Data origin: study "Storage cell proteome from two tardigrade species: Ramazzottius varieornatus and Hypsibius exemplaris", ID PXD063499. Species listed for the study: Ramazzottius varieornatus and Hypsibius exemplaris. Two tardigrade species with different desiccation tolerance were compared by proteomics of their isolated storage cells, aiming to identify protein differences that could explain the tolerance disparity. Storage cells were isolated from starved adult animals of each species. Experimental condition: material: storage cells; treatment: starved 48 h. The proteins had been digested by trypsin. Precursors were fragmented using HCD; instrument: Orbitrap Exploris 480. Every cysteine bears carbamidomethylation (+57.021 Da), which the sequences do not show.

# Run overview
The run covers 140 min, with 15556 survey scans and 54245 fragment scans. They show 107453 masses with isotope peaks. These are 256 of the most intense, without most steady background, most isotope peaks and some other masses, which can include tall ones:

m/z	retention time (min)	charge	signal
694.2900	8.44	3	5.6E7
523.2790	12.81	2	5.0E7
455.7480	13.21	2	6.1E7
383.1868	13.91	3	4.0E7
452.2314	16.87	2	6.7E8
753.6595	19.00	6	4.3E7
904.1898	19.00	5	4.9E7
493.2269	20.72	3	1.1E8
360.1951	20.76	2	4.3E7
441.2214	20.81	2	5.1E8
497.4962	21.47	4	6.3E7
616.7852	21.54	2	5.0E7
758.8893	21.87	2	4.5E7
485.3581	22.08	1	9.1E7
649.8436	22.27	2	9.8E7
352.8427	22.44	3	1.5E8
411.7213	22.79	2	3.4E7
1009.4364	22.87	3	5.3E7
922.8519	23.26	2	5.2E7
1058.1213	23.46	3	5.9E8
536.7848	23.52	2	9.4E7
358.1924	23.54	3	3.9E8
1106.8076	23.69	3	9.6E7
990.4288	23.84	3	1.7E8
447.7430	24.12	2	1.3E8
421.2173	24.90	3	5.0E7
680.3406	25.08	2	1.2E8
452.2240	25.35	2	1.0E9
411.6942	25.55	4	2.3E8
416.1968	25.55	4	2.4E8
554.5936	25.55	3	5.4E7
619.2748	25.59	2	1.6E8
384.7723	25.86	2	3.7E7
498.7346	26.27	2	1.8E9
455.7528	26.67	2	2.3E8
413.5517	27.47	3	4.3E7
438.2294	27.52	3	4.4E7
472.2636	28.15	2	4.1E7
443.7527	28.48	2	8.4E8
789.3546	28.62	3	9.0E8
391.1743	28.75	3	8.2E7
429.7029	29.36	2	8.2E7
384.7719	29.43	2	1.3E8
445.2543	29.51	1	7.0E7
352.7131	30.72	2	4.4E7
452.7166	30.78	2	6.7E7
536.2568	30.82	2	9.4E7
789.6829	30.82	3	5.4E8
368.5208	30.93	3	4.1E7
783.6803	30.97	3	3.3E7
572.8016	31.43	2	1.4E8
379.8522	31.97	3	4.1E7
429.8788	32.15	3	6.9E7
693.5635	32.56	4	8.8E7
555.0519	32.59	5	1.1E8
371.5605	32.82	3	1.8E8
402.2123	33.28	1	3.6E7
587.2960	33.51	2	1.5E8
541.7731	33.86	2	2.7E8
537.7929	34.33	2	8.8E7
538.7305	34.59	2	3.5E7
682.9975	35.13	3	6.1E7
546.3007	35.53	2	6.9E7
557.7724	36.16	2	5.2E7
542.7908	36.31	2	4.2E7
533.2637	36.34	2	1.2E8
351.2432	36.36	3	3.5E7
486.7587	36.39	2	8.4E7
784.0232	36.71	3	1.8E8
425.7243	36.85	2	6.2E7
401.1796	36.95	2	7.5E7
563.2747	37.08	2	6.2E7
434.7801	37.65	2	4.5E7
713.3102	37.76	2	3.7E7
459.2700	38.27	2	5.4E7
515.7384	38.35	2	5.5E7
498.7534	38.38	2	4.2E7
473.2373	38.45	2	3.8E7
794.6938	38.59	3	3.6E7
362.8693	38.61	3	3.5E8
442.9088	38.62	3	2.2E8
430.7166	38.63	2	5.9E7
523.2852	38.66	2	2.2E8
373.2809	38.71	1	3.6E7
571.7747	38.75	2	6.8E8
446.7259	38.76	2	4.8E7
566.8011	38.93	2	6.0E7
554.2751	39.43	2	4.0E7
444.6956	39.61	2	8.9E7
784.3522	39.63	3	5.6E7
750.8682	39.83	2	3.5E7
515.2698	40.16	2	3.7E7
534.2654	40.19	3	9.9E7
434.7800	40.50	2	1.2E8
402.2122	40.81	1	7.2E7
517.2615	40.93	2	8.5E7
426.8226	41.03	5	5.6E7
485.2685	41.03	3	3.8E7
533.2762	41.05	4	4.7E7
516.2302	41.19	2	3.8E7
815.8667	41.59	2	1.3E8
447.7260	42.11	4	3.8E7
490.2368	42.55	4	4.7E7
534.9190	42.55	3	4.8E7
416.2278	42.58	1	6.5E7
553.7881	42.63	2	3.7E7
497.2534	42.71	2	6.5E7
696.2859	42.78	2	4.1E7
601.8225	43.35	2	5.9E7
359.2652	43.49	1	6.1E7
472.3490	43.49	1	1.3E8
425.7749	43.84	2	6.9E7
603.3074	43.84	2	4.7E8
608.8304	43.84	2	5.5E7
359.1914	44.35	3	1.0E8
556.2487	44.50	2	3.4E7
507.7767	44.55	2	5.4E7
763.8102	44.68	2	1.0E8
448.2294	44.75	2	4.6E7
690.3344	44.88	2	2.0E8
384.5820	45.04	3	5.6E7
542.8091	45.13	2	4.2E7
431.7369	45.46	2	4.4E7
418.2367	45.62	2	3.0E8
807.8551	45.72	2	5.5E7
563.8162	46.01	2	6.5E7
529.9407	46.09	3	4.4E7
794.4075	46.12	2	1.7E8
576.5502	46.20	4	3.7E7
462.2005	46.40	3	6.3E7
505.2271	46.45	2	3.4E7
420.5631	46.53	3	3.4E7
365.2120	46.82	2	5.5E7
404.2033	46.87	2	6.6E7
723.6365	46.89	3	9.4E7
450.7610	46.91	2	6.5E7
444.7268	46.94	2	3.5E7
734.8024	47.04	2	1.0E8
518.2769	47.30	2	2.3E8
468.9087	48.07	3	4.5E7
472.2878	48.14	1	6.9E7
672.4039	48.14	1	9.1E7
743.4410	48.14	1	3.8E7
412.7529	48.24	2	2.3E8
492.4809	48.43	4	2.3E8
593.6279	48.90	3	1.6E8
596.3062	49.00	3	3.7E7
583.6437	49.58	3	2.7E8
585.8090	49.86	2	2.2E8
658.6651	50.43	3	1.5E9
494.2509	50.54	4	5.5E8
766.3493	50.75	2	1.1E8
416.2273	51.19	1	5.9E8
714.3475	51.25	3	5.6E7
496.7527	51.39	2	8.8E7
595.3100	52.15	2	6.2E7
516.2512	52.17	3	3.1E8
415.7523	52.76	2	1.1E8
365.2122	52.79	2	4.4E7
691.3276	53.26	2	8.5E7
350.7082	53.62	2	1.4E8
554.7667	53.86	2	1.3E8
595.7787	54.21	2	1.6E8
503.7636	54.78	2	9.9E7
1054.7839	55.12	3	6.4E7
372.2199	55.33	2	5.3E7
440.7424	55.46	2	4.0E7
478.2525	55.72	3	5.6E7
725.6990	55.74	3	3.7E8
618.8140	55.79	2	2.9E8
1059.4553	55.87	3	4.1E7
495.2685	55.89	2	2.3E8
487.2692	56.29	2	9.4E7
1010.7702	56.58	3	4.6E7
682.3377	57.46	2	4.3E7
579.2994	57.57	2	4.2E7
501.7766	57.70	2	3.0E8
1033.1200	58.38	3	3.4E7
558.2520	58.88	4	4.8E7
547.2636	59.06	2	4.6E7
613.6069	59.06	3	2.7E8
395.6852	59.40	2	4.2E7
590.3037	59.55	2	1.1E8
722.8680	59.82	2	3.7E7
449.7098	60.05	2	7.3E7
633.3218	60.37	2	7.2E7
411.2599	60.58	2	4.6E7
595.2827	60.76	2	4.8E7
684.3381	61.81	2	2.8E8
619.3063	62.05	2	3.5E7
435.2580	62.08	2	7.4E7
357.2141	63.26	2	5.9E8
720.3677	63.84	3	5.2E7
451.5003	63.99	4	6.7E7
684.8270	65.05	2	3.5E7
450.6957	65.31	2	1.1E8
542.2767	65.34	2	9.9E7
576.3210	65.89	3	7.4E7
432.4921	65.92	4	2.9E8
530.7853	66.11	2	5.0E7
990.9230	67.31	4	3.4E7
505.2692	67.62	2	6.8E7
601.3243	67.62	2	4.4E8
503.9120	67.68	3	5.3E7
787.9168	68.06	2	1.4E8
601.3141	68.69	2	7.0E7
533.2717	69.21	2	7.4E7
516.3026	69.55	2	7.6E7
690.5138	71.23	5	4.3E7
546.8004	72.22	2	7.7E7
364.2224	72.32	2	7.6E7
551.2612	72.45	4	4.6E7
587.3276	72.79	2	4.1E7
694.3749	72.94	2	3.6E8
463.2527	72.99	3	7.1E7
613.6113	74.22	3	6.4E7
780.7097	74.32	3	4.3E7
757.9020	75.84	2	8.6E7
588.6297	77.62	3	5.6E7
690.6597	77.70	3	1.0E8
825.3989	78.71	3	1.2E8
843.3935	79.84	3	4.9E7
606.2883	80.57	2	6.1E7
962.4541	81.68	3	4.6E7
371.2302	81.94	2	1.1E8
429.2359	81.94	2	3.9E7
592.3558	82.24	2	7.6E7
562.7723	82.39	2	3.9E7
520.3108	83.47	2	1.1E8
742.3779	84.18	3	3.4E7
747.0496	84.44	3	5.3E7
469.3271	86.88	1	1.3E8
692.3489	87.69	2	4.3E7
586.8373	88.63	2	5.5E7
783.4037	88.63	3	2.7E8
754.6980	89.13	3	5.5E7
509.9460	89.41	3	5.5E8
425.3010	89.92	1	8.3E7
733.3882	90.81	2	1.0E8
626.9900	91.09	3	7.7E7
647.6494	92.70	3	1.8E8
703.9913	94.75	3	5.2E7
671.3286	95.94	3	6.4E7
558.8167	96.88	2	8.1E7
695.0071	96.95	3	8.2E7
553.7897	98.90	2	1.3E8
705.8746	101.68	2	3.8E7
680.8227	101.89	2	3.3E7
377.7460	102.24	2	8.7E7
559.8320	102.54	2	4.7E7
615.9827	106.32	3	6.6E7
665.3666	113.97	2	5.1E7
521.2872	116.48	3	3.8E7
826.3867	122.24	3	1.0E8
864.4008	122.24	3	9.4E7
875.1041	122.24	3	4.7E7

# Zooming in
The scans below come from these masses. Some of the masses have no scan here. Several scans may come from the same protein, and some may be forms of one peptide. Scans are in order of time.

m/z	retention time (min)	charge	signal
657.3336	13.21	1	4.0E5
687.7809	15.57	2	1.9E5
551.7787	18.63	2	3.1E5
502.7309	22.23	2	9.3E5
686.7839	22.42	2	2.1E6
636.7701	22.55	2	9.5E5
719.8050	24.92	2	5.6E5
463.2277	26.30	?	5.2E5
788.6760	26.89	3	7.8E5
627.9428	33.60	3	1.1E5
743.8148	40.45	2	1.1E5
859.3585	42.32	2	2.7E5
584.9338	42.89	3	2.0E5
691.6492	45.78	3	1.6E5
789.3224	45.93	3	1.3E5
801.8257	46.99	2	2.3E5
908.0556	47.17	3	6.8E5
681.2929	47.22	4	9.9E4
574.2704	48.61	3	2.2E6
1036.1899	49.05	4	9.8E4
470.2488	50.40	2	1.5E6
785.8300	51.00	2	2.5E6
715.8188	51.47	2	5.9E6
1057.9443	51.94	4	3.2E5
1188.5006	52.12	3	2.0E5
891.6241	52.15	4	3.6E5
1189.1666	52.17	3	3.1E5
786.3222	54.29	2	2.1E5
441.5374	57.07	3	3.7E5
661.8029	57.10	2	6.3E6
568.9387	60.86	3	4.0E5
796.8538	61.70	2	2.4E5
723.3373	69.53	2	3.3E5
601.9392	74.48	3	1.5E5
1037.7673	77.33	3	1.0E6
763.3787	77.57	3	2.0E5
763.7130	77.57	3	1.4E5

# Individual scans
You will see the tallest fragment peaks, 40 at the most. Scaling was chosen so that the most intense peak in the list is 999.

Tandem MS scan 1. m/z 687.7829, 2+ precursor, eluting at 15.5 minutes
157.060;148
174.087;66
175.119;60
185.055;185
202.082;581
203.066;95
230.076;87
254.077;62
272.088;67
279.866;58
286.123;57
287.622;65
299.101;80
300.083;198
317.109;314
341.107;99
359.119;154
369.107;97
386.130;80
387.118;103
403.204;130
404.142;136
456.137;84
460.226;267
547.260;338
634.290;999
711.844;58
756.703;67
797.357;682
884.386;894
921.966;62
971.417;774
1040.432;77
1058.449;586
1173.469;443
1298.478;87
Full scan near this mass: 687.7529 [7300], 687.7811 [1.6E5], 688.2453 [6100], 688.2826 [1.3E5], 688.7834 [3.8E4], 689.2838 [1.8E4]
Matched peaks:
175.119  y1
403.204  y4
460.226  y5
547.260  y6
634.290  y7
797.357  y8
884.386  y9
971.417  y10
1058.449  y11
1173.469  y12
202.082  b2
317.109  b3
404.142  b4
1040.432  y11-H2O
185.055  b2-NH3
299.101  b3-H2O
300.083  b3-NH3
386.130  b4-H2O
387.118  b4-NH3
174.087  a2
203.066  DS internal
230.076  ND internal
Best candidate: SNDSSSYSSGGGNR
Match confidence: firm
Protein: Tardigrade-unique protein with predicted mitochondria targeting peptide 3 (ATPM3, A0A0E3VIU6)

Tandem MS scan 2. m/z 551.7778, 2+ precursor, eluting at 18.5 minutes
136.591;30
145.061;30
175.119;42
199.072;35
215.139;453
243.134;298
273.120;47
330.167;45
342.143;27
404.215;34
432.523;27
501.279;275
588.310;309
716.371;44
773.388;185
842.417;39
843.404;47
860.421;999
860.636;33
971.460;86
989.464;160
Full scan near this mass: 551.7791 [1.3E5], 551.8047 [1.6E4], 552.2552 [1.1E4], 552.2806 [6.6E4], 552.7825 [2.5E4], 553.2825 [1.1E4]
Matched peaks:
175.119  y1
501.279  y4
588.310  y5
716.371  y6
773.388  y7
860.421  y8
989.464  y9
243.134  b2
330.167  b3
842.417  y8-H2O
843.404  y8-NH3
971.460  y9-H2O
215.139  a2
145.061  SG internal
273.120  SGQ internal
Best candidate: LESGQSPTQR
Match confidence: firm
Protein: Enoyl reductase (ER) domain-containing protein (RvY_14554-1, A0A1D1VZ03)

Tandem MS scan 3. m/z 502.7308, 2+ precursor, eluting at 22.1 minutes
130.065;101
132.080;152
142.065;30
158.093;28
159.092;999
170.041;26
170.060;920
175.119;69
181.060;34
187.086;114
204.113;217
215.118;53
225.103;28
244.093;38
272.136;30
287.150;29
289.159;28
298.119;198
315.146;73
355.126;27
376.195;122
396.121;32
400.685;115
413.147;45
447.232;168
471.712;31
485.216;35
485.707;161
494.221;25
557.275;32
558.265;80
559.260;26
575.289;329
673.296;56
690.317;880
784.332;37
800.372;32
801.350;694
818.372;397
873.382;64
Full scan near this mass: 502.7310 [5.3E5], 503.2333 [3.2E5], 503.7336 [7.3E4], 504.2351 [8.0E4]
Matched peaks:
175.119  y1
289.159  y2
376.195  y3
447.232  y4
575.289  y5
690.317  y6
818.372  y7
315.146  b2
158.093  y1-NH3
272.136  y2-NH3
557.275  y5-H2O
558.265  y5-NH3
673.296  y6-NH3
800.372  y7-H2O
801.350  y7-NH3
400.685  y7-H2O^2
298.119  b2-NH3
413.147  b3-NH3
287.150  a2
494.221  prec-NH3^2
244.093  QD internal
159.092  immonium W
Best candidate: WQDQASNR
Match confidence: firm
Protein: Tardigrade-unique protein with predicted mitochondria targeting peptide 3 (ATPM3, A0A0E3VIU6)

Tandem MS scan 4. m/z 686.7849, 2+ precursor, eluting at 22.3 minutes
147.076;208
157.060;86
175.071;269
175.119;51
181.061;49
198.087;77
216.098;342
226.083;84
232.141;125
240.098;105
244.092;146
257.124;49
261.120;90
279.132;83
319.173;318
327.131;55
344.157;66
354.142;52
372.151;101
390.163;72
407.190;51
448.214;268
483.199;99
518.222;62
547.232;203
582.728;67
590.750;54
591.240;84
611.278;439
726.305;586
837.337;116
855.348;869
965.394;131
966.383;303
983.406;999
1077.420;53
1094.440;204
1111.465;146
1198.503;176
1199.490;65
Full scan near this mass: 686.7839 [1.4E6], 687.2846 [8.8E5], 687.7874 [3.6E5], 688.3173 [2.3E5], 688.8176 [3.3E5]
Matched peaks:
175.119  y1
232.141  y2
319.173  y3
448.214  y4
611.278  y5
726.305  y6
855.348  y7
983.406  y8
1111.465  y9
1198.503  y10
175.071  b2
390.163  b4
518.222  b5
837.337  y7-H2O
965.394  y8-H2O
966.383  y8-NH3
483.199  y8-H2O^2
1094.440  y9-NH3
547.232  y9-H2O^2
590.750  y10-H2O^2
591.240  y10-NH3^2
157.060  b2-H2O
244.092  b3-H2O
372.151  b4-H2O
147.076  a2
198.087  SQ-H2O internal
216.098  SQ internal
257.124  QQ internal
344.157  SQQ internal
Best candidate: SSSQQEDYESGR
Match confidence: firm
Protein: Tardigrade-unique protein with predicted mitochondria targeting peptide 3 (ATPM3, A0A0E3VIU6)

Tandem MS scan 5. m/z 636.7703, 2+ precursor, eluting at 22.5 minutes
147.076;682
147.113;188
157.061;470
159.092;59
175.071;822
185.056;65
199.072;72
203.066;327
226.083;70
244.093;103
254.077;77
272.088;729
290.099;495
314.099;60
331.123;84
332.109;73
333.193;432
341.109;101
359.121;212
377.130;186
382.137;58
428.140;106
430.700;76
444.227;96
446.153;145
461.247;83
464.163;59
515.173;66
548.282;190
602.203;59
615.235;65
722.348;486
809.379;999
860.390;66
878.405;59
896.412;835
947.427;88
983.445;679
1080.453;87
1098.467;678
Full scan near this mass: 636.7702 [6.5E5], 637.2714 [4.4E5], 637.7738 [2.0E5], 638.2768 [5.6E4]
Matched peaks:
147.113  y1
333.193  y2
461.247  y3
548.282  y4
722.348  y6
809.379  y7
896.412  y8
983.445  y9
1098.467  y10
175.071  b2
290.099  b3
377.130  b4
464.163  b5
444.227  y3-NH3
878.405  y8-H2O
1080.453  y10-H2O
157.061  b2-H2O
272.088  b3-H2O
359.121  b4-H2O
446.153  b5-H2O
147.076  a2
185.056  SD-H2O internal
203.066  SD internal
159.092  immonium W
Best candidate: SSDSSSSSSQWK
Match confidence: firm
Protein: Tardigrade-unique protein with predicted mitochondria targeting peptide 3 (ATPM3, A0A0E3VIU6)

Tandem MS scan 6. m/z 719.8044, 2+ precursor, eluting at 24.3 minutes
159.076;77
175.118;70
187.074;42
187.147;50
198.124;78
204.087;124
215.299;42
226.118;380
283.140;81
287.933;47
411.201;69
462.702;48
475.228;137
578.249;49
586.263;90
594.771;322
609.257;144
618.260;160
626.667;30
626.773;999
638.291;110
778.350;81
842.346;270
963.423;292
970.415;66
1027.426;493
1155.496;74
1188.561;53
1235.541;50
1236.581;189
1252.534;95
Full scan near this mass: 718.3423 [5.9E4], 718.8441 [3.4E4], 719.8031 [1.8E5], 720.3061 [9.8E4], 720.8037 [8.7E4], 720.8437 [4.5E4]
Matched peaks:
175.118  y1
475.228  y4
638.291  y5
842.346  y7
970.415  y8
1027.426  y9
1155.496  y10
578.249  y10^2
1252.534  y11
626.773  y11^2
187.074  b2
778.350  y7-CH4SO
594.771  y11-CH4SO^2
618.260  y11-NH3^2
159.076  a2
198.124  PQ-CO internal
226.118  PQ internal
283.140  PQG internal
411.201  PQGQ internal
Best candidate: GEPQGQGM[+15.9949]YGQDR
Match confidence: firm
Protein: Tardigrade-unique protein with predicted mitochondria targeting peptide 3 (ATPM3, A0A0E3VIU6)

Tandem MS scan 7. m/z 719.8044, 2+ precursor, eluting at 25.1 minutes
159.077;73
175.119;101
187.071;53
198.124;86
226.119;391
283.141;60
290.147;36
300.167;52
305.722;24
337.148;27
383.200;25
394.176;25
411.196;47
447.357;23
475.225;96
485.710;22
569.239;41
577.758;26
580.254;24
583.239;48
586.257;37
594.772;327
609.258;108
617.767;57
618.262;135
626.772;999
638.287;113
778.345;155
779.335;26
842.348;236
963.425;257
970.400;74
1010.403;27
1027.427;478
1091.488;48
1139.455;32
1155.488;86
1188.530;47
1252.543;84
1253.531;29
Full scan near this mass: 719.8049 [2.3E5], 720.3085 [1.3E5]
The same precursor as scan 6. Recurring here: scan 6's y4, y5, y7, y8, y9, y10, y11 and y11^2.
Matched peaks:
175.119  y1
290.147  y2
475.225  y4
638.287  y5
842.348  y7
970.400  y8
485.710  y8^2
1027.427  y9
1155.488  y10
1252.543  y11
626.772  y11^2
187.071  b2
778.345  y7-CH4SO
963.425  y9-CH4SO
1010.403  y9-NH3
1091.488  y10-CH4SO
569.239  y10-H2O^2
594.772  y11-CH4SO^2
617.767  y11-H2O^2
618.262  y11-NH3^2
394.176  b4-H2O
159.077  a2
198.124  PQ-CO internal
226.119  PQ internal
283.141  PQG internal
411.196  PQGQ internal
Best candidate: GEPQGQGM[+15.9949]YGQDR
Match confidence: firm
Protein: Tardigrade-unique protein with predicted mitochondria targeting peptide 3 (ATPM3, A0A0E3VIU6)

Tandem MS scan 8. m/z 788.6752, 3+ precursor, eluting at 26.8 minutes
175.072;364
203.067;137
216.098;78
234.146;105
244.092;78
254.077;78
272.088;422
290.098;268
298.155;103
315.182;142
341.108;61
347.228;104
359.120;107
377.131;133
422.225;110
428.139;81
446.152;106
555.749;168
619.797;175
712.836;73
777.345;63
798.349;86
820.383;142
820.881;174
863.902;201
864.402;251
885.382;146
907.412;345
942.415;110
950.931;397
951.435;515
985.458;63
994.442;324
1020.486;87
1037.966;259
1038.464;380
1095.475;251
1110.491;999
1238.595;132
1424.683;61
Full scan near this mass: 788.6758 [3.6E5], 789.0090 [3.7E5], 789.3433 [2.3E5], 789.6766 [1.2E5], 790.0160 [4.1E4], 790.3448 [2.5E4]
Compared with scan 5, this peptide measures about 1091.48 Da heavier. Recurring here: that scan's b2, b3 and b4. Shifted by that mass: that scan's y1 to 1238.595 (y12 here).
Matched peaks:
234.146  y2
422.225  y4
798.349  y8
885.382  y9
1110.491  y11
555.749  y11^2
1238.595  y12
619.797  y12^2
712.836  y13^2
820.383  y15^2
863.902  y16^2
907.412  y17^2
950.931  y18^2
994.442  y19^2
1037.966  y20^2
1095.475  y21^2
175.072  b2
290.098  b3
377.131  b4
942.415  y18-NH3^2
272.088  b3-H2O
359.120  b4-H2O
446.152  b5-H2O
203.067  SD internal
216.098  SQ internal
315.182  WK internal
820.881  y15^2+i
864.402  y16^2+i
951.435  y18^2+i
1038.464  y20^2+i
Best candidate: SSDSSSSSSQWKPQSSSSDSTSK
Match confidence: firm
Protein: Tardigrade-unique protein with predicted mitochondria targeting peptide 3 (ATPM3, A0A0E3VIU6)

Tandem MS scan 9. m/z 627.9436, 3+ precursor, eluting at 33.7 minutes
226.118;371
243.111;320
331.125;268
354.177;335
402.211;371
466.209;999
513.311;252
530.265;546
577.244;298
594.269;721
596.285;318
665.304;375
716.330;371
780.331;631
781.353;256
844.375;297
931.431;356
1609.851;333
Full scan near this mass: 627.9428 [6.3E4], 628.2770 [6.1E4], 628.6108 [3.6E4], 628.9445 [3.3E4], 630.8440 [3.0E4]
Matched peaks:
466.209  y4
594.269  y5
665.304  y6
780.331  y7
243.111  b3
596.285  b6
402.211  y4-CH4SO
577.244  y5-NH3
716.330  y7-CH4SO
931.431  y9-CH4SO
226.118  PQ internal
331.125  SQD internal
354.177  PQQ internal
Best candidate: GANPQQQYSQDAQGSM[+15.9949]R
Match confidence: good
Protein: Tardigrade-unique protein with predicted mitochondria targeting peptide 3 (ATPM3, A0A0E3VIU6)

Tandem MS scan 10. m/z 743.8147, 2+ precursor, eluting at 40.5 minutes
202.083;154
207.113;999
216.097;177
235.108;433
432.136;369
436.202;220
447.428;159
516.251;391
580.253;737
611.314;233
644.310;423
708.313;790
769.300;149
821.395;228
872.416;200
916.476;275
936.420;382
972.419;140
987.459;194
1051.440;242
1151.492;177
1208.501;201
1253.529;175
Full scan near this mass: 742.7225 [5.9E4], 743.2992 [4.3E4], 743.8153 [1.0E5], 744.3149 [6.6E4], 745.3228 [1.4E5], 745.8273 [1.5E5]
Matched peaks:
436.202  y4
580.253  y6
708.313  y7
821.395  y8
936.420  y9
235.108  b2
1051.440  b10
516.251  y6-CH4SO
644.310  y7-CH4SO
987.459  y10-CH4SO
207.113  a2
202.083  SN internal
432.136  SNDD internal
Best candidate: SFSNDDIQGSGM[+15.9949]GR
Match confidence: good
Protein: Tardigrade-unique protein with predicted mitochondria targeting peptide 3 (ATPM3, A0A0E3VIU6)

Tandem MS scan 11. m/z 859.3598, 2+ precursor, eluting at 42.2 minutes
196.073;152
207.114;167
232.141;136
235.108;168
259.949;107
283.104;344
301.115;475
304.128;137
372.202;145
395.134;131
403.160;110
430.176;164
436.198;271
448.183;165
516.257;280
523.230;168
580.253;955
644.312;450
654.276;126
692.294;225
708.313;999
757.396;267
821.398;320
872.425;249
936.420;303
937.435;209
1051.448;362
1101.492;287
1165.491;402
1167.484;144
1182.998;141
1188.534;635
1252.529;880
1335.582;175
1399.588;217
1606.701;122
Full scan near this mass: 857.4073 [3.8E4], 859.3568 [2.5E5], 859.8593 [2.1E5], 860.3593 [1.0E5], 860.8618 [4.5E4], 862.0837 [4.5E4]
Relative to scan 10, the neutral mass is about 231.09 Da heavier. Shared peaks include scan 10's y4, y6, y7, y8 and y9.
Matched peaks:
232.141  y2
436.198  y4
523.230  y5
580.253  y6
708.313  y7
821.398  y8
936.420  y9
1051.448  y10
1165.491  y11
1252.529  y12
1399.588  y13
372.202  y4-CH4SO
516.257  y6-CH4SO
644.312  y7-CH4SO
757.396  y8-CH4SO
872.425  y9-CH4SO
1101.492  y11-CH4SO
301.115  b4-H2O
448.183  b5-H2O
207.114  SF-CO internal
235.108  SF internal
Best candidate: GSSSFSNDDIQGSGM[+15.9949]GR
Match confidence: firm
Protein: Tardigrade-unique protein with predicted mitochondria targeting peptide 3 (ATPM3, A0A0E3VIU6)

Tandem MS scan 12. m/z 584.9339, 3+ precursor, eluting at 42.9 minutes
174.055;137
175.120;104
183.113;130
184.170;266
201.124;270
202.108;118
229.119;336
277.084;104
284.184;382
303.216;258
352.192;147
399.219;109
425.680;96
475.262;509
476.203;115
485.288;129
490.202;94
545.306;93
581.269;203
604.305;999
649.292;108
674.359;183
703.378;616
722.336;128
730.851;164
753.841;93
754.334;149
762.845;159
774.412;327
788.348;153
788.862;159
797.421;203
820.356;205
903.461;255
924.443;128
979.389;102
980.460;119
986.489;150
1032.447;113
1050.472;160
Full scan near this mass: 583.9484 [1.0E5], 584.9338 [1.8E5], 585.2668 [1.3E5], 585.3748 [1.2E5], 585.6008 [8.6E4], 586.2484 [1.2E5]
Matched peaks:
303.216  y2
475.262  y4
604.305  y5
703.378  y6
352.192  y6^2
774.412  y7
903.461  y8
762.845  y12^2
820.356  y13^2
229.119  b2
979.389  b7
986.489  y9-CH4SO
581.269  y10-NH3^2
753.841  y12-H2O^2
754.334  y12-NH3^2
201.124  a2
277.084  M[+15.9949]E internal
Best candidate: LDQW[+31.9898]QM[+15.9949]EAVEGDRK
Match confidence: good
Protein: Tardigrade-unique protein with predicted mitochondria targeting peptide 3 (ATPM3, A0A0E3VIU6)

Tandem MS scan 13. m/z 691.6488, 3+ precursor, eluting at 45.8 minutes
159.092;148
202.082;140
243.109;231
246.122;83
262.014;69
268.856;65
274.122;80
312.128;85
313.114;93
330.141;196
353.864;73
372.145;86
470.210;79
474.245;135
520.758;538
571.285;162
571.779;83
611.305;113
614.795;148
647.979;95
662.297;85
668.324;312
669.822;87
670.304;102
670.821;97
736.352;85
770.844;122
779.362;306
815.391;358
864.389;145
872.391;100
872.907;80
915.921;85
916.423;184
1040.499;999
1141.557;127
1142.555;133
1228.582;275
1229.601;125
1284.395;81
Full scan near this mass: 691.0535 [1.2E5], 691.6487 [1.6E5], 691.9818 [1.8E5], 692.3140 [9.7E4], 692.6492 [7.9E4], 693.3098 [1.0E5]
Matched peaks:
474.245  y4
611.305  y5
668.324  y6
815.391  y7
1040.499  y9
520.758  y9^2
1141.557  y10
571.285  y10^2
1228.582  y11
614.795  y11^2
779.362  y14^2
872.391  y15^2
915.921  y16^2
243.109  b3
330.141  b4
669.822  y12-H2O^2
670.304  y12-NH3^2
770.844  y14-NH3^2
312.128  b4-H2O
313.114  b4-NH3
202.082  SN internal
159.092  immonium W
916.423  y16^2+i
1142.555  y10+i
Best candidate: GGQSWSNQSTPQFGHNQGR
Match confidence: firm
Protein: Tardigrade-unique protein with predicted mitochondria targeting peptide 3 (ATPM3, A0A0E3VIU6)

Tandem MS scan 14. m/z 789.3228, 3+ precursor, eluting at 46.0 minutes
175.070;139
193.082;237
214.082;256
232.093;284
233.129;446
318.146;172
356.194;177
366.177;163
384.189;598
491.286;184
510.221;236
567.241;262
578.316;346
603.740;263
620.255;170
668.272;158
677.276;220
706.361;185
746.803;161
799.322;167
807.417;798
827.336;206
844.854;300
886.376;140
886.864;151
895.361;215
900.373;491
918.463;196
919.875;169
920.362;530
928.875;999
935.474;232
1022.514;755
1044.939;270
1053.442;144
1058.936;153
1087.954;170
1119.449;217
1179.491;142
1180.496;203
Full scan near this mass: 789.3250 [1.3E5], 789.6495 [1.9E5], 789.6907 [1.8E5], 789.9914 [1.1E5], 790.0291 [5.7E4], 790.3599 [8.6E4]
Matched peaks:
193.082  y2
510.221  y5
567.241  y6
232.093  b3
895.361  b8
1119.449  b10
603.740  b11^2
677.276  b12^2
900.373  b17^2
928.875  b18^2
1058.936  b20^2
175.070  y2-H2O
214.082  b3-H2O
668.272  b12-H2O^2
799.322  b15-NH3^2
827.336  b16-H2O^2
919.875  b18-H2O^2
920.362  b18-NH3^2
318.146  GPY internal
Best candidate: SGSDYRNDSHSFSSSGQGPYGSS
Match confidence: good
Protein: Tardigrade-unique protein with predicted mitochondria targeting peptide 3 (ATPM3, A0A0E3VIU6)

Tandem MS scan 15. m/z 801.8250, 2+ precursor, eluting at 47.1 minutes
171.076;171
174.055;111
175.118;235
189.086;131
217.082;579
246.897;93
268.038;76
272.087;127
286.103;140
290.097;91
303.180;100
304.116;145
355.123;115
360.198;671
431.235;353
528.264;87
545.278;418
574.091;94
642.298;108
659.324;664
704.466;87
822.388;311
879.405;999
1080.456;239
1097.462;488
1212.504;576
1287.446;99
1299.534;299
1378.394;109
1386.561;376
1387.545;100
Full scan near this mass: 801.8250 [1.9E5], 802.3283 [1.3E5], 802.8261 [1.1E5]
Matched peaks:
175.118  y1
303.180  y2
360.198  y3
431.235  y4
545.278  y5
659.324  y6
822.388  y7
879.405  y8
1097.462  y9
1212.504  y10
1299.534  y11
1386.561  y12
217.082  b2
304.116  b3
642.298  y6-NH3
1080.456  y9-NH3
286.103  b3-H2O
189.086  a2
272.087  DSS-H2O internal
290.097  DSS internal
Best candidate: TDSSDW[+31.9898]GYNNAGQR
Match confidence: good
Protein: Tardigrade-unique protein with predicted mitochondria targeting peptide 3 (ATPM3, A0A0E3VIU6)

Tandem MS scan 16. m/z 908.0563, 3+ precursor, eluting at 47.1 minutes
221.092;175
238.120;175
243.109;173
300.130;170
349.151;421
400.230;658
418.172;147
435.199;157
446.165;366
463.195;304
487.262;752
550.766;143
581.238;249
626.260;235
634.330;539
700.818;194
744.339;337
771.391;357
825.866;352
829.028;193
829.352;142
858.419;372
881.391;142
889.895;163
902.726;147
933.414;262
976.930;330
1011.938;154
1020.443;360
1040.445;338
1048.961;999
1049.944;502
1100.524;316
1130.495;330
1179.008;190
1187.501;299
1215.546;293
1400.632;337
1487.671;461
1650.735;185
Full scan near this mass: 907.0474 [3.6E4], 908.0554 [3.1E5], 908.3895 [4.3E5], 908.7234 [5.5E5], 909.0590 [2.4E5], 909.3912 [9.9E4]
Matched peaks:
400.230  y3
487.262  y4
634.330  y5
771.391  y6
858.419  y7
1100.524  y9
550.766  y9^2
1215.546  y10
1400.632  y12
700.818  y12^2
1487.671  y13
744.339  y13^2
1650.735  y14
825.866  y14^2
889.895  y15^2
933.414  y16^2
976.930  y17^2
1020.443  y18^2
1048.961  y19^2
1130.495  y20^2
1187.501  y21^2
221.092  b2
349.151  b3
463.195  b4
626.260  b5
881.391  y15-NH3^2
1011.938  y18-NH3^2
1040.445  y19-NH3^2
1179.008  y21-NH3^2
446.165  b4-NH3
435.199  a4
243.109  QN internal
300.130  GQN internal
Best candidate: YGQNYGSSSQYSGQDNQSHFSPQR
Match confidence: firm
Protein: Tardigrade-unique protein with predicted mitochondria targeting peptide 3 (ATPM3, A0A0E3VIU6)

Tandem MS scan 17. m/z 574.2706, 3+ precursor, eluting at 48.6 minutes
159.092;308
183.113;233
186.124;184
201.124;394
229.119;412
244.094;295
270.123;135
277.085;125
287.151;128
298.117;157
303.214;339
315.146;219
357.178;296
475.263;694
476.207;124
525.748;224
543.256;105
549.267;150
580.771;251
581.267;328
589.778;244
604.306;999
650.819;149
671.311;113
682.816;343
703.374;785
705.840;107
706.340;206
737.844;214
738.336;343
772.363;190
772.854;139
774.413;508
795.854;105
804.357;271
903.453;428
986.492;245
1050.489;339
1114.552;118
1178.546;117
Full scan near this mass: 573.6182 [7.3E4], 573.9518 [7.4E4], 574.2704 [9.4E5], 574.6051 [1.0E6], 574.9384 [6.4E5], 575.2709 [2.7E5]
Compared with scan 12, the neutral mass is about 31.99 Da lighter. The peaks in common include that scan's b2, y2, y4, y5, y6, y7 and y8. Shifted by that mass, divided by the ion's charge: that scan's y13^2 to 804.357.
Matched peaks:
303.214  y2
475.263  y4
604.306  y5
703.374  y6
774.413  y7
903.453  y8
1050.489  y9
525.748  y9^2
1178.546  y10
589.778  y10^2
682.816  y11^2
804.357  y13^2
229.119  b2
357.178  b3
543.256  b4
671.311  b5
986.492  y9-CH4SO
1114.552  y10-CH4SO
580.771  y10-H2O^2
581.267  y10-NH3^2
650.819  y11-CH4SO^2
737.844  y12-H2O^2
738.336  y12-NH3^2
772.363  y13-CH4SO^2
795.854  y13-NH3^2
201.124  a2
244.094  DQ internal
277.085  M[+15.9949]E internal
287.151  QW-CO internal
315.146  QW internal
159.092  immonium W
Best candidate: LDQWQM[+15.9949]EAVEGDRK
Match confidence: firm
Protein: Tardigrade-unique protein with predicted mitochondria targeting peptide 3 (ATPM3, A0A0E3VIU6)

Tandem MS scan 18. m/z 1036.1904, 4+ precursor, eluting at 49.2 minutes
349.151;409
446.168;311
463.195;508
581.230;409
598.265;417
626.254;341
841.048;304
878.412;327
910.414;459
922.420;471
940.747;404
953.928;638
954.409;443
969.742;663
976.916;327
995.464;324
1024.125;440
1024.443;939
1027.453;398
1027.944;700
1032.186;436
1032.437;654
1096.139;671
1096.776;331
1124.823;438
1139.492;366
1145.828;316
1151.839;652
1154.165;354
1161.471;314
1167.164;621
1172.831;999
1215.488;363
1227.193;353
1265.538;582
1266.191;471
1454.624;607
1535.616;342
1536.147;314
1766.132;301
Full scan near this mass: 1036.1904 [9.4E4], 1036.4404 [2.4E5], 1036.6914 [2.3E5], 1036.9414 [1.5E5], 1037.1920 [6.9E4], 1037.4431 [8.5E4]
Matched peaks:
910.414  y16^2
953.928  y17^2
1027.453  y18^2
1139.492  y20^2
940.747  y25^3
969.742  y26^3
1024.125  y27^3
1124.823  y30^3
1172.831  y32^3
1227.193  y33^3
349.151  b3
463.195  b4
626.254  b5
878.412  y16-CH4SO^2
995.464  y18-CH4SO^2
446.168  b4-NH3
1265.538  b23-H2O^2
598.265  a5
Best candidate: YGQNYGSSSQYSGQDNQSHFSPQRGEPQGQGM[+15.9949]YGQDR
Match confidence: speculative
Lower-ranked matches: YGQNYGSSSQYSGQDNQSHFSPQRGEP[+15.9949]QGQGMYGQDR (speculative); YGQNYGSSSQYSGQDNQSHFSP[+15.9949]QRGEPQGQGMYGQDR (speculative)
Protein: Tardigrade-unique protein with predicted mitochondria targeting peptide 3 (ATPM3, A0A0E3VIU6), if the peptide is right

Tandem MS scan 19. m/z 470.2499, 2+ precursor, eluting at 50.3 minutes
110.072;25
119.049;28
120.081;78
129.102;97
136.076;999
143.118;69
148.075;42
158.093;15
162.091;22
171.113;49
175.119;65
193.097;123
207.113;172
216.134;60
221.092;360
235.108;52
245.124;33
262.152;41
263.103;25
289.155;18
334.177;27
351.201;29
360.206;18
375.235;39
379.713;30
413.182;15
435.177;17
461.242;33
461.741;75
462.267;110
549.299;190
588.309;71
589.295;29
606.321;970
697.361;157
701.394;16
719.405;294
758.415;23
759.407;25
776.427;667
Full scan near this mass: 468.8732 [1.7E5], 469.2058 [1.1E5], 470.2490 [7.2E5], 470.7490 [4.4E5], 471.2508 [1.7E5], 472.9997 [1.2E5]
Matched peaks:
175.119  y1
262.152  y2
375.235  y3
462.267  y4
549.299  y5
606.321  y6
719.405  y7
360.206  y7^2
776.427  y8
221.092  b2
334.177  b3
158.093  y1-NH3
245.124  y2-NH3
588.309  y6-H2O
589.295  y6-NH3
701.394  y7-H2O
351.201  y7-H2O^2
758.415  y8-H2O
759.407  y8-NH3
379.713  y8-H2O^2
193.097  a2
461.242  prec-H2O^2
143.118  GL-CO internal
171.113  GL internal
136.076  immonium Y
Best candidate: YGLGSSLSR
Match confidence: firm
Protein: Tardigrade-unique protein with predicted mitochondria targeting peptide 3 (ATPM3, A0A0E3VIU6)

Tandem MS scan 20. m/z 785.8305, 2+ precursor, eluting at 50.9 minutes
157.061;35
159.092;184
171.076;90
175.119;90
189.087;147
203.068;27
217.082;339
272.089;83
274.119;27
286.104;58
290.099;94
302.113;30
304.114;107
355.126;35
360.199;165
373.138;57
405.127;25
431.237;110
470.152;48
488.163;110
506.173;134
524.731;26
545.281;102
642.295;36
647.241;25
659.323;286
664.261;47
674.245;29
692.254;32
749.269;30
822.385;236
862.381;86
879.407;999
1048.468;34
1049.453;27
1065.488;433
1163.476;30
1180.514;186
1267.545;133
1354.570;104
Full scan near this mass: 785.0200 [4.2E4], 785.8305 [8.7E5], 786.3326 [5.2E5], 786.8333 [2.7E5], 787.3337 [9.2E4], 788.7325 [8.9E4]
Compared with scan 15, the neutral mass is about 31.99 Da lighter. Recurring here: that scan's b3, y1, y3, y4, y5, y6, y7 and y8. Moved by the same mass: scan 15's y9 to 1065.488, y10 to 1180.514, y11 to 1267.545, y12 to 1354.570.
Matched peaks:
175.119  y1
360.199  y3
431.237  y4
545.281  y5
659.323  y6
822.385  y7
879.407  y8
1065.488  y9
1180.514  y10
1267.545  y11
1354.570  y12
217.082  b2
304.114  b3
506.173  b5
692.254  b6
749.269  b7
642.295  y6-NH3
862.381  y8-NH3
1048.468  y9-NH3
524.731  y9-NH3^2
1163.476  y10-NH3
286.104  b3-H2O
373.138  b4-H2O
488.163  b5-H2O
674.245  b6-H2O
189.087  a2
664.261  a6
203.068  DS internal
272.089  DSS-H2O internal
274.119  DW-CO internal
290.099  DSS internal
302.113  DW internal
405.127  DSSD internal
159.092  immonium W
Best candidate: TDSSDWGYNNAGQR
Match confidence: firm
Protein: Tardigrade-unique protein with predicted mitochondria targeting peptide 3 (ATPM3, A0A0E3VIU6)

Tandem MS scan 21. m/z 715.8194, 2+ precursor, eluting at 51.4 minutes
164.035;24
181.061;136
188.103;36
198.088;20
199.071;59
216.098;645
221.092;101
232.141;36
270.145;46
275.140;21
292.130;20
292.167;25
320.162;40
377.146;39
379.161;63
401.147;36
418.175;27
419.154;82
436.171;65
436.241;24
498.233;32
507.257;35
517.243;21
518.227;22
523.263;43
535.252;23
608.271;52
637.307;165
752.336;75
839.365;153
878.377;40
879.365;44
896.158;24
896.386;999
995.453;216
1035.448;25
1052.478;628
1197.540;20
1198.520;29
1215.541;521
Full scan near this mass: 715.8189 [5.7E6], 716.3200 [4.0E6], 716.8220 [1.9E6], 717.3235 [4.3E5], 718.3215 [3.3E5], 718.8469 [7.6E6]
Matched peaks:
232.141  y2
523.263  y5
637.307  y6
752.336  y7
839.365  y8
896.386  y9
995.453  y10
498.233  y10^2
1052.478  y11
1215.541  y12
608.271  y12^2
216.098  b2
379.161  b3
535.252  b5
878.377  y9-H2O
879.365  y9-NH3
1035.448  y11-NH3
1197.540  y12-H2O
1198.520  y12-NH3
198.088  b2-H2O
199.071  b2-NH3
418.175  b4-H2O
419.154  b4-NH3
517.243  b5-H2O
518.227  b5-NH3
188.103  a2
507.257  a5
221.092  YG internal
292.130  QY internal
320.162  YGV internal
Best candidate: SQYGVGSDNSGFGR
Match confidence: firm
Protein: Tardigrade-unique protein with predicted mitochondria targeting peptide 3 (ATPM3, A0A0E3VIU6)

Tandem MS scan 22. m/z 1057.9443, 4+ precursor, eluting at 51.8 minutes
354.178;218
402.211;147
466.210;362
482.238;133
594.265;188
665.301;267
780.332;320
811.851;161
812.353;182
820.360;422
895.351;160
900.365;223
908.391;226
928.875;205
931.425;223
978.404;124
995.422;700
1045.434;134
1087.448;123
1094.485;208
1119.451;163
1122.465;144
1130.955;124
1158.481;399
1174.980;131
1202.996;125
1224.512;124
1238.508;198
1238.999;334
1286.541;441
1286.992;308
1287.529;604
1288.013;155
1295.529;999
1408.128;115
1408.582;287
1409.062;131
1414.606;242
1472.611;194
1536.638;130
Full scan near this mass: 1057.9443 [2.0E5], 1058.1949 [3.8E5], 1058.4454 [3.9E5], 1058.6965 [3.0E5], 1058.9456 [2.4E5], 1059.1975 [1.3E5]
Against scan 9, the neutral mass is about 2346.94 Da heavier. Shared peaks include that scan's y4, y5 and y6.
Matched peaks:
466.210  y4
594.265  y5
665.301  y6
908.391  y8
995.422  y9
1158.481  y10
1286.541  y11
1414.606  y12
820.360  y14^2
780.332  b7
895.351  b8
1119.451  b10
900.365  b17^2
928.875  b18^2
1087.448  b21^2
1130.955  b22^2
1202.996  b24^2
1238.508  b25^2
1295.529  b26^2
402.211  y4-CH4SO
931.425  y9-CH4SO
978.404  y9-NH3
1094.485  y10-CH4SO
811.851  y14-NH3^2
1122.465  b22-NH3^2
354.178  PQQ internal
482.238  PQQQ internal
812.353  y14-NH3^2+i
1238.999  b25^2+i
Best candidate: SGSDYRNDSHSFSSSGQGPYGSSGANPQQQYSQDAQGSM[+15.9949]R
Match confidence: good
Protein: Tardigrade-unique protein with predicted mitochondria targeting peptide 3 (ATPM3, A0A0E3VIU6)

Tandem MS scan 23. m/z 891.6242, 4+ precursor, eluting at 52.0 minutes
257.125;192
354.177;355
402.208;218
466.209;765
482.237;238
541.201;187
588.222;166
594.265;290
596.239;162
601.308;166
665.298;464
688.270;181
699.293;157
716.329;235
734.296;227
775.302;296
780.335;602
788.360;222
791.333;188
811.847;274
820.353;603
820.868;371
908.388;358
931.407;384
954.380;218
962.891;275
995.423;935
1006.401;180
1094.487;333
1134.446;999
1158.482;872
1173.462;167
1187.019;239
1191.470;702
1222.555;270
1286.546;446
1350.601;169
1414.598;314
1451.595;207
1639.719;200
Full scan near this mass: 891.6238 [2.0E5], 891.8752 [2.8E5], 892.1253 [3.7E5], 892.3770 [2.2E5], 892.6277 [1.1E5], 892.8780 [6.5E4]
Against scan 22, the neutral mass is about 665.28 Da lighter. Recurring here: that scan's y5, y6, y8, y9, y10, y11, y12 and y14^2. Moved by the same mass, divided by the ion's charge: that scan's b18^2 to 596.239 (b12^2 here), b26^2 to 962.891 (b20^2 here).
Matched peaks:
466.209  y4
594.265  y5
665.298  y6
780.335  y7
908.388  y8
995.423  y9
1158.482  y10
1286.546  y11
1414.598  y12
1639.719  y14
820.353  y14^2
1187.019  y22^2
541.201  b5
688.270  b6
775.302  b7
1006.401  b10
1134.446  b11
1191.470  b12
596.239  b12^2
1451.595  b14
962.891  b20^2
402.208  y4-CH4SO
601.308  y6-CH4SO
716.329  y7-CH4SO
1094.487  y10-CH4SO
1222.555  y11-CH4SO
1350.601  y12-CH4SO
699.293  y12-NH3^2
788.360  y14-CH4SO^2
811.847  y14-NH3^2
1173.462  b12-H2O
954.380  b20-NH3^2
257.125  QQ internal
354.177  PQQ internal
482.237  PQQQ internal
Best candidate: NDSHSFSSSGQGPYGSSGANPQQQYSQDAQGSM[+15.9949]R
Match confidence: firm
Protein: Tardigrade-unique protein with predicted mitochondria targeting peptide 3 (ATPM3, A0A0E3VIU6)

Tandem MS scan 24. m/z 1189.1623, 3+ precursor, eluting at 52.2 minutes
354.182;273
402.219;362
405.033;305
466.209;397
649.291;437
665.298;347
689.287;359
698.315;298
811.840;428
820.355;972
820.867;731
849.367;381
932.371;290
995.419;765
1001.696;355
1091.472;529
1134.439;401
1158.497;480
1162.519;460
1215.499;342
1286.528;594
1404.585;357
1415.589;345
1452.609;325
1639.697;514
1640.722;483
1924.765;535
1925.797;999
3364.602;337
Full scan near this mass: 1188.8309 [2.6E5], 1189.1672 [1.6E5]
Matched peaks:
466.209  y4
665.298  y6
995.419  y9
1158.497  y10
1286.528  y11
1639.697  y14
820.355  y14^2
1215.499  y23^2
1134.439  b11
1924.765  b20
811.840  y14-NH3^2
Best candidate: NDSHSFSSSGQGPYGSSGANPQQQYSQDAQGSM[+15.9949]R via the M+2 peak
Match confidence: tentative
Lower-ranked matches: NDSHSFSSSGQGPYGSSGAN[+0.9840]PQQQYSQDAQGSM[+15.9949]R via the M+1 peak (speculative)
Protein: Tardigrade-unique protein with predicted mitochondria targeting peptide 3 (ATPM3, A0A0E3VIU6), if the peptide is right

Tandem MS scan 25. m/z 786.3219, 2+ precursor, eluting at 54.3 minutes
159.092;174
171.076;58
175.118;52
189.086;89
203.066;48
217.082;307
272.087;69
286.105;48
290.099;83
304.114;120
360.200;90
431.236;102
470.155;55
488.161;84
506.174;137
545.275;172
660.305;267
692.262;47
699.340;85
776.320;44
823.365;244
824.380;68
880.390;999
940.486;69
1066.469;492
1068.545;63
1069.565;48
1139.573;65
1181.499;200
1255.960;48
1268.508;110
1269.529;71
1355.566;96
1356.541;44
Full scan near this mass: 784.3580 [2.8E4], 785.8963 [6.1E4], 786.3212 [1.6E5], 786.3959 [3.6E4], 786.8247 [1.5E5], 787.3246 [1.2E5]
Compared with scan 20, the neutral mass is about 0.98 Da heavier. Shared peaks include scan 20's b2, b3, b5, b6, y1, y3, y4 and y5. Moved by the same mass: that scan's y6 to 660.305, y7 to 823.365, y8 to 880.390, y9 to 1066.469, y10 to 1181.499.
Matched peaks:
175.118  y1
360.200  y3
431.236  y4
545.275  y5
660.305  y6
823.365  y7
880.390  y8
1066.469  y9
1181.499  y10
1355.566  y12
217.082  b2
304.114  b3
506.174  b5
692.262  b6
286.105  b3-H2O
488.161  b5-H2O
189.086  a2
203.066  DS internal
272.087  DSS-H2O internal
290.099  DSS internal
159.092  immonium W
Best candidate: TDSSDWGYN[+0.9840]NAGQR
Match confidence: good
Lower-ranked matches: TDSSDWGYNN[+0.9840]AGQR (speculative)
Protein: Tardigrade-unique protein with predicted mitochondria targeting peptide 3 (ATPM3, A0A0E3VIU6)

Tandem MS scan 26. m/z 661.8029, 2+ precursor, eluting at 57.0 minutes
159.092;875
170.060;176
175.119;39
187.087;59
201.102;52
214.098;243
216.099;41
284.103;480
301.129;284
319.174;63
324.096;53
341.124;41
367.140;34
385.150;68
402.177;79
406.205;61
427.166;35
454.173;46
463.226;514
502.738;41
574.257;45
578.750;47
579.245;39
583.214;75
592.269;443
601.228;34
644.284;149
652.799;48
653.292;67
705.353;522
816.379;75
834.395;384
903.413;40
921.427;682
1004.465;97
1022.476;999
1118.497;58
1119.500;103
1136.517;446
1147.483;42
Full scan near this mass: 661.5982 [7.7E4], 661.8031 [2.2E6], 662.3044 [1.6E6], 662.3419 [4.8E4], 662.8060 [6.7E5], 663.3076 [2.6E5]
Matched peaks:
175.119  y1
319.174  y3
406.205  y4
463.226  y5
592.269  y6
705.353  y7
834.395  y8
921.427  y9
1022.476  y10
1136.517  y11
301.129  b2
402.177  b3
574.257  y6-H2O
816.379  y8-H2O
903.413  y9-H2O
1004.465  y10-H2O
502.738  y10-H2O^2
1119.500  y11-NH3
284.103  b2-NH3
385.150  b3-NH3
601.228  b5-NH3
652.799  prec-H2O^2
653.292  prec-NH3^2
216.099  NT internal
159.092  immonium W
Best candidate: WNTSELEGSSGR
Match confidence: firm
Protein: Tardigrade-unique protein with predicted mitochondria targeting peptide 3 (ATPM3, A0A0E3VIU6)

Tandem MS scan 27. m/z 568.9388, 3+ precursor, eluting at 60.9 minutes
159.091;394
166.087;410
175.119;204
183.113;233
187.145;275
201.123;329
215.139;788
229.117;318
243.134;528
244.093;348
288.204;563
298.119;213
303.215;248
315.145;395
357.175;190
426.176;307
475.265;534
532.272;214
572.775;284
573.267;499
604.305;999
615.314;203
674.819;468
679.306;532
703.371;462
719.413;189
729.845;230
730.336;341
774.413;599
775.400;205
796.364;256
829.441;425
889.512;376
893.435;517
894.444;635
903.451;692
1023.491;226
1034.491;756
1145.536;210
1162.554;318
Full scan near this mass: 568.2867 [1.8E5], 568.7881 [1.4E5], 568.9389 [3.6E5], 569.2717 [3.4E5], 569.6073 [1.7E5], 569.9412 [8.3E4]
Compared with scan 17, this peptide measures about 16.00 Da lighter. Shared peaks include that scan's b2, b3, y2, y4, y5, y6, y7 and y8. Moved by the same mass, divided by the ion's charge: scan 17's y9 to 1034.491, y10 to 1162.554, y11^2 to 674.819, y13^2 to 796.364.
Matched peaks:
303.215  y2
475.265  y4
604.305  y5
703.371  y6
774.413  y7
903.451  y8
1034.491  y9
1162.554  y10
674.819  y11^2
796.364  y13^2
229.117  b2
357.175  b3
1145.536  y10-NH3
572.775  y10-H2O^2
573.267  y10-NH3^2
729.845  y12-H2O^2
730.336  y12-NH3^2
201.123  a2
244.093  DQ internal
315.145  QW internal
159.091  immonium W
Best candidate: LDQWQMEAVEGDRK
Match confidence: firm
Protein: Tardigrade-unique protein with predicted mitochondria targeting peptide 3 (ATPM3, A0A0E3VIU6)

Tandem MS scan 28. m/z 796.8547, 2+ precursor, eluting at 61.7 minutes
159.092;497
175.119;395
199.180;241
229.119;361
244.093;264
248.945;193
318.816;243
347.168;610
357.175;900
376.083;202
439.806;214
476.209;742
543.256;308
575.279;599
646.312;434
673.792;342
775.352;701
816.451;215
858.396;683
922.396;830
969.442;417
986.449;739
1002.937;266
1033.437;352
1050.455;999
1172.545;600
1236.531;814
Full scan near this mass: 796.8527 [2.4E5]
Relative to scan 17, this peptide measures about 128.10 Da lighter. Shared peaks include scan 17's b2, b3 and b4. Moved by the same mass: scan 17's y2 to 175.119 (y1 here), y4 to 347.168 (y3 here), y5 to 476.209 (y4 here), y6 to 575.279 (y5 here), y7 to 646.312 (y6 here).
Matched peaks:
175.119  y1
347.168  y3
476.209  y4
575.279  y5
646.312  y6
775.352  y7
922.396  y8
1050.455  y9
1236.531  y10
229.119  b2
357.175  b3
543.256  b4
858.396  y8-CH4SO
986.449  y9-CH4SO
1033.437  y9-NH3
673.792  y11-H2O^2
244.093  DQ internal
159.092  immonium W
Best candidate: LDQWQM[+15.9949]EAVEGDR
Match confidence: firm
Protein: Tardigrade-unique protein with predicted mitochondria targeting peptide 3 (ATPM3, A0A0E3VIU6)

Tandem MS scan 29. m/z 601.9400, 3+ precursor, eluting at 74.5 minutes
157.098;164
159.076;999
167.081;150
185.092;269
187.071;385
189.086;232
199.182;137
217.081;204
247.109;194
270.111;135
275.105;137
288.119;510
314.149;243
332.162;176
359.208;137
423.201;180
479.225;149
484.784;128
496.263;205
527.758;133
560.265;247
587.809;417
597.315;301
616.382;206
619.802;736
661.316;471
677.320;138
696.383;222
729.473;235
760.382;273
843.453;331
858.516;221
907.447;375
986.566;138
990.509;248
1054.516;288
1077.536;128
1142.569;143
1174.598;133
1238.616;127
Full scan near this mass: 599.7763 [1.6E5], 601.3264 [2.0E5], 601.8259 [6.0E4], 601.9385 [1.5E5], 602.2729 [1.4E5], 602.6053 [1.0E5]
Matched peaks:
423.201  y3
560.265  y4
661.316  y5
760.382  y6
907.447  y7
1054.516  y8
527.758  y8^2
1238.616  y10
619.802  y10^2
677.320  y11^2
159.076  b2
288.119  b3
496.263  y4-CH4SO
597.315  y5-CH4SO
696.383  y6-CH4SO
843.453  y7-CH4SO
1174.598  y10-CH4SO
587.809  y10-CH4SO^2
270.111  b3-H2O
157.098  PS-CO internal
167.081  PS-H2O internal
185.092  PS internal
187.071  GE internal
314.149  PSF-H2O internal
332.162  PSF internal
Best candidate: TGEYDPSFFVTHTM[+15.9949]R
Match confidence: firm
Protein: Enoyl reductase (ER) domain-containing protein (RvY_14554-1, A0A1D1VZ03)

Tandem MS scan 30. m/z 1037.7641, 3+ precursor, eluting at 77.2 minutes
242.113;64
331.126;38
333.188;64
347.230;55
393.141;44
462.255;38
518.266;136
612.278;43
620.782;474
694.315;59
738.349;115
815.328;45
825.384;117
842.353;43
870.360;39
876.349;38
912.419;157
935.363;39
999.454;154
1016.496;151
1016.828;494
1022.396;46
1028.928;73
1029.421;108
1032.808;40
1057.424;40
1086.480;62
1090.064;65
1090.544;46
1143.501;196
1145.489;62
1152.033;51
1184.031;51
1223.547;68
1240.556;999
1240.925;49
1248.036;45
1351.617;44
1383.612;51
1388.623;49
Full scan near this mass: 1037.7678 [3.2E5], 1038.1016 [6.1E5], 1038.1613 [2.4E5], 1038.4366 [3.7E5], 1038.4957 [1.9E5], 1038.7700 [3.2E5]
Matched peaks:
333.188  y3
518.266  y5
738.349  y7
825.384  y8
912.419  y9
999.454  y10
1086.480  y11
1143.501  y12
1240.556  y13
620.782  y13^2
694.315  y14^2
1057.424  b10
876.349  b9-H2O
1029.421  a10
242.113  PGS internal
331.126  DSQ internal
393.141  YGGD internal
Best candidate: GQYGGDSQTYSSYTDNFPGSSSSGYGQGTR
Match confidence: good
Protein: Tardigrade-unique protein with predicted mitochondria targeting peptide 3 (ATPM3, A0A0E3VIU6)

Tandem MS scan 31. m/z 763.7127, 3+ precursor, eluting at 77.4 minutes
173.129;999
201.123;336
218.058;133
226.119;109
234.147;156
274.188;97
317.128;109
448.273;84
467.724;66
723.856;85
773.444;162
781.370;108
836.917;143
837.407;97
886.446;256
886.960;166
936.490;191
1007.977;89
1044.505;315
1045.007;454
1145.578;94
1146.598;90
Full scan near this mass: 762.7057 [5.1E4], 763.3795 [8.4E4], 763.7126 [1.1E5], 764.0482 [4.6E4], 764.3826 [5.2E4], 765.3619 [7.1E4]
Matched peaks:
234.147  y2
448.273  y4
773.444  y7
1145.578  y10
836.917  y14^2
886.446  y15^2
1044.505  y18^2
201.123  b2
173.129  a2
218.058  GC internal
317.128  GCV internal
1045.007  y18^2+i
Best candidate: SLGCVVINYHEQDPVETISK via the M+1 peak
Match confidence: good
Protein: Enoyl reductase (ER) domain-containing protein (RvY_14554-1, A0A1D1VZ03)

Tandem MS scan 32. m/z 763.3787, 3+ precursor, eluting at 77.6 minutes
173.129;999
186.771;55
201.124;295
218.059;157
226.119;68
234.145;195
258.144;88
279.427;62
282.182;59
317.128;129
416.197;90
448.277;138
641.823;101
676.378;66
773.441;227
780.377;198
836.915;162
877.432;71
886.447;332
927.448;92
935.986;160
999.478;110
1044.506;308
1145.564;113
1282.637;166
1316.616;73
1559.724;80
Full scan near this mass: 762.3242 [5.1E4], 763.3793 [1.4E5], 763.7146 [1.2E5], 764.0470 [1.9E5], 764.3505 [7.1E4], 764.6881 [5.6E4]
Matched peaks:
234.145  y2
448.277  y4
676.378  y6
773.441  y7
1145.564  y10
1282.637  y11
641.823  y11^2
1559.724  y13
780.377  y13^2
836.915  y14^2
886.447  y15^2
935.986  y16^2
1044.506  y18^2
201.124  b2
258.144  b3
877.432  y15-H2O^2
173.129  a2
218.059  GC internal
317.128  GCV internal
416.197  GCVV internal
Best candidate: SLGCVVINYHEQDPVETISK
Match confidence: firm
Protein: Enoyl reductase (ER) domain-containing protein (RvY_14554-1, A0A1D1VZ03)

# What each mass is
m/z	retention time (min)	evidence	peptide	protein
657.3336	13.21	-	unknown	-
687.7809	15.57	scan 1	SNDSSSYSSGGGNR	ATPM3
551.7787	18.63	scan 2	LESGQSPTQR	Enoyl reductase (ER) domain-containing protein (A0A1D1VZ03)
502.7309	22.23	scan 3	WQDQASNR	ATPM3
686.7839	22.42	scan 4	SSSQQEDYESGR	ATPM3
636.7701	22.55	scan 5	SSDSSSSSSQWK	ATPM3
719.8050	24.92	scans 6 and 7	GEPQGQGM[+15.9949]YGQDR	ATPM3
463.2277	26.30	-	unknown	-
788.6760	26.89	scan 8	SSDSSSSSSQWKPQSSSSDSTSK	ATPM3
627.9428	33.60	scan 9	GANPQQQYSQDAQGSM[+15.9949]R	ATPM3
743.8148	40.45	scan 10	SFSNDDIQGSGM[+15.9949]GR	ATPM3
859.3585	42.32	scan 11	GSSSFSNDDIQGSGM[+15.9949]GR	ATPM3
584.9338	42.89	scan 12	LDQW[+31.9898]QM[+15.9949]EAVEGDRK	ATPM3
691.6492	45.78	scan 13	GGQSWSNQSTPQFGHNQGR	ATPM3
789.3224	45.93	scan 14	SGSDYRNDSHSFSSSGQGPYGSS	ATPM3
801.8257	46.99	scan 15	TDSSDW[+31.9898]GYNNAGQR	ATPM3
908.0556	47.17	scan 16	YGQNYGSSSQYSGQDNQSHFSPQR	ATPM3
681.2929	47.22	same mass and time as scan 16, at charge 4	YGQNYGSSSQYSGQDNQSHFSPQR	ATPM3
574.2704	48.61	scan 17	LDQWQM[+15.9949]EAVEGDRK	ATPM3
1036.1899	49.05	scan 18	YGQNYGSSSQYSGQDNQSHFSPQRGEPQGQGM[+15.9949]YGQDR (only a guess)	ATPM3, if the peptide is right
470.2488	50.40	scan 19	YGLGSSLSR	ATPM3
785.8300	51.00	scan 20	TDSSDWGYNNAGQR	ATPM3
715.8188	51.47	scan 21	SQYGVGSDNSGFGR	ATPM3
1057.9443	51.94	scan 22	SGSDYRNDSHSFSSSGQGPYGSSGANPQQQYSQDAQGSM[+15.9949]R	ATPM3
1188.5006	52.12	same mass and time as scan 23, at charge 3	NDSHSFSSSGQGPYGSSGANPQQQYSQDAQGSM[+15.9949]R	ATPM3
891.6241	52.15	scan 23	NDSHSFSSSGQGPYGSSGANPQQQYSQDAQGSM[+15.9949]R	ATPM3
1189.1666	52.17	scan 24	NDSHSFSSSGQGPYGSSGANPQQQYSQDAQGSM[+15.9949]R via the M+2 peak (uncertain)	ATPM3, if the peptide is right
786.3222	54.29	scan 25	TDSSDWGYN[+0.9840]NAGQR (site uncertain)	ATPM3
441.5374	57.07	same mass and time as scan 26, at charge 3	WNTSELEGSSGR	ATPM3
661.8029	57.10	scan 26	WNTSELEGSSGR	ATPM3
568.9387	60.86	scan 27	LDQWQMEAVEGDRK	ATPM3
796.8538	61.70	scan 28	LDQWQM[+15.9949]EAVEGDR	ATPM3
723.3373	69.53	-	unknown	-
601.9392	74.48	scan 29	TGEYDPSFFVTHTM[+15.9949]R	Enoyl reductase (ER) domain-containing protein (A0A1D1VZ03)
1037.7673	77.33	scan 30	GQYGGDSQTYSSYTDNFPGSSSSGYGQGTR	ATPM3
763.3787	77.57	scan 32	SLGCVVINYHEQDPVETISK	Enoyl reductase (ER) domain-containing protein (A0A1D1VZ03)
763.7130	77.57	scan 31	SLGCVVINYHEQDPVETISK via the M+1 peak	Enoyl reductase (ER) domain-containing protein (A0A1D1VZ03)

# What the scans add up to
- Scans 1, 3, 4, 5, 6, 7, 8, 9, 10, 11, 12, 13, 14, 15, 16, 17, 19, 20, 21, 22, 23, 25, 26, 27, 28 and 30: 21 peptides of Tardigrade-unique protein with predicted mitochondria targeting peptide 3 (ATPM3, A0A0E3VIU6). These scans cover residues 46-68, 198-219, 227-238, 249-288, 291-304, 317-328, 373-421, 640-676, 721-760 and 785-798 of its 896 residues. Scans 18 and 24 may belong here too.
- Scans 2, 29, 31 and 32: 3 peptides of Enoyl reductase (ER) domain-containing protein (RvY_14554-1, A0A1D1VZ03). These scans cover residues 260-279, 356-365 and 376-390 of its 415 residues.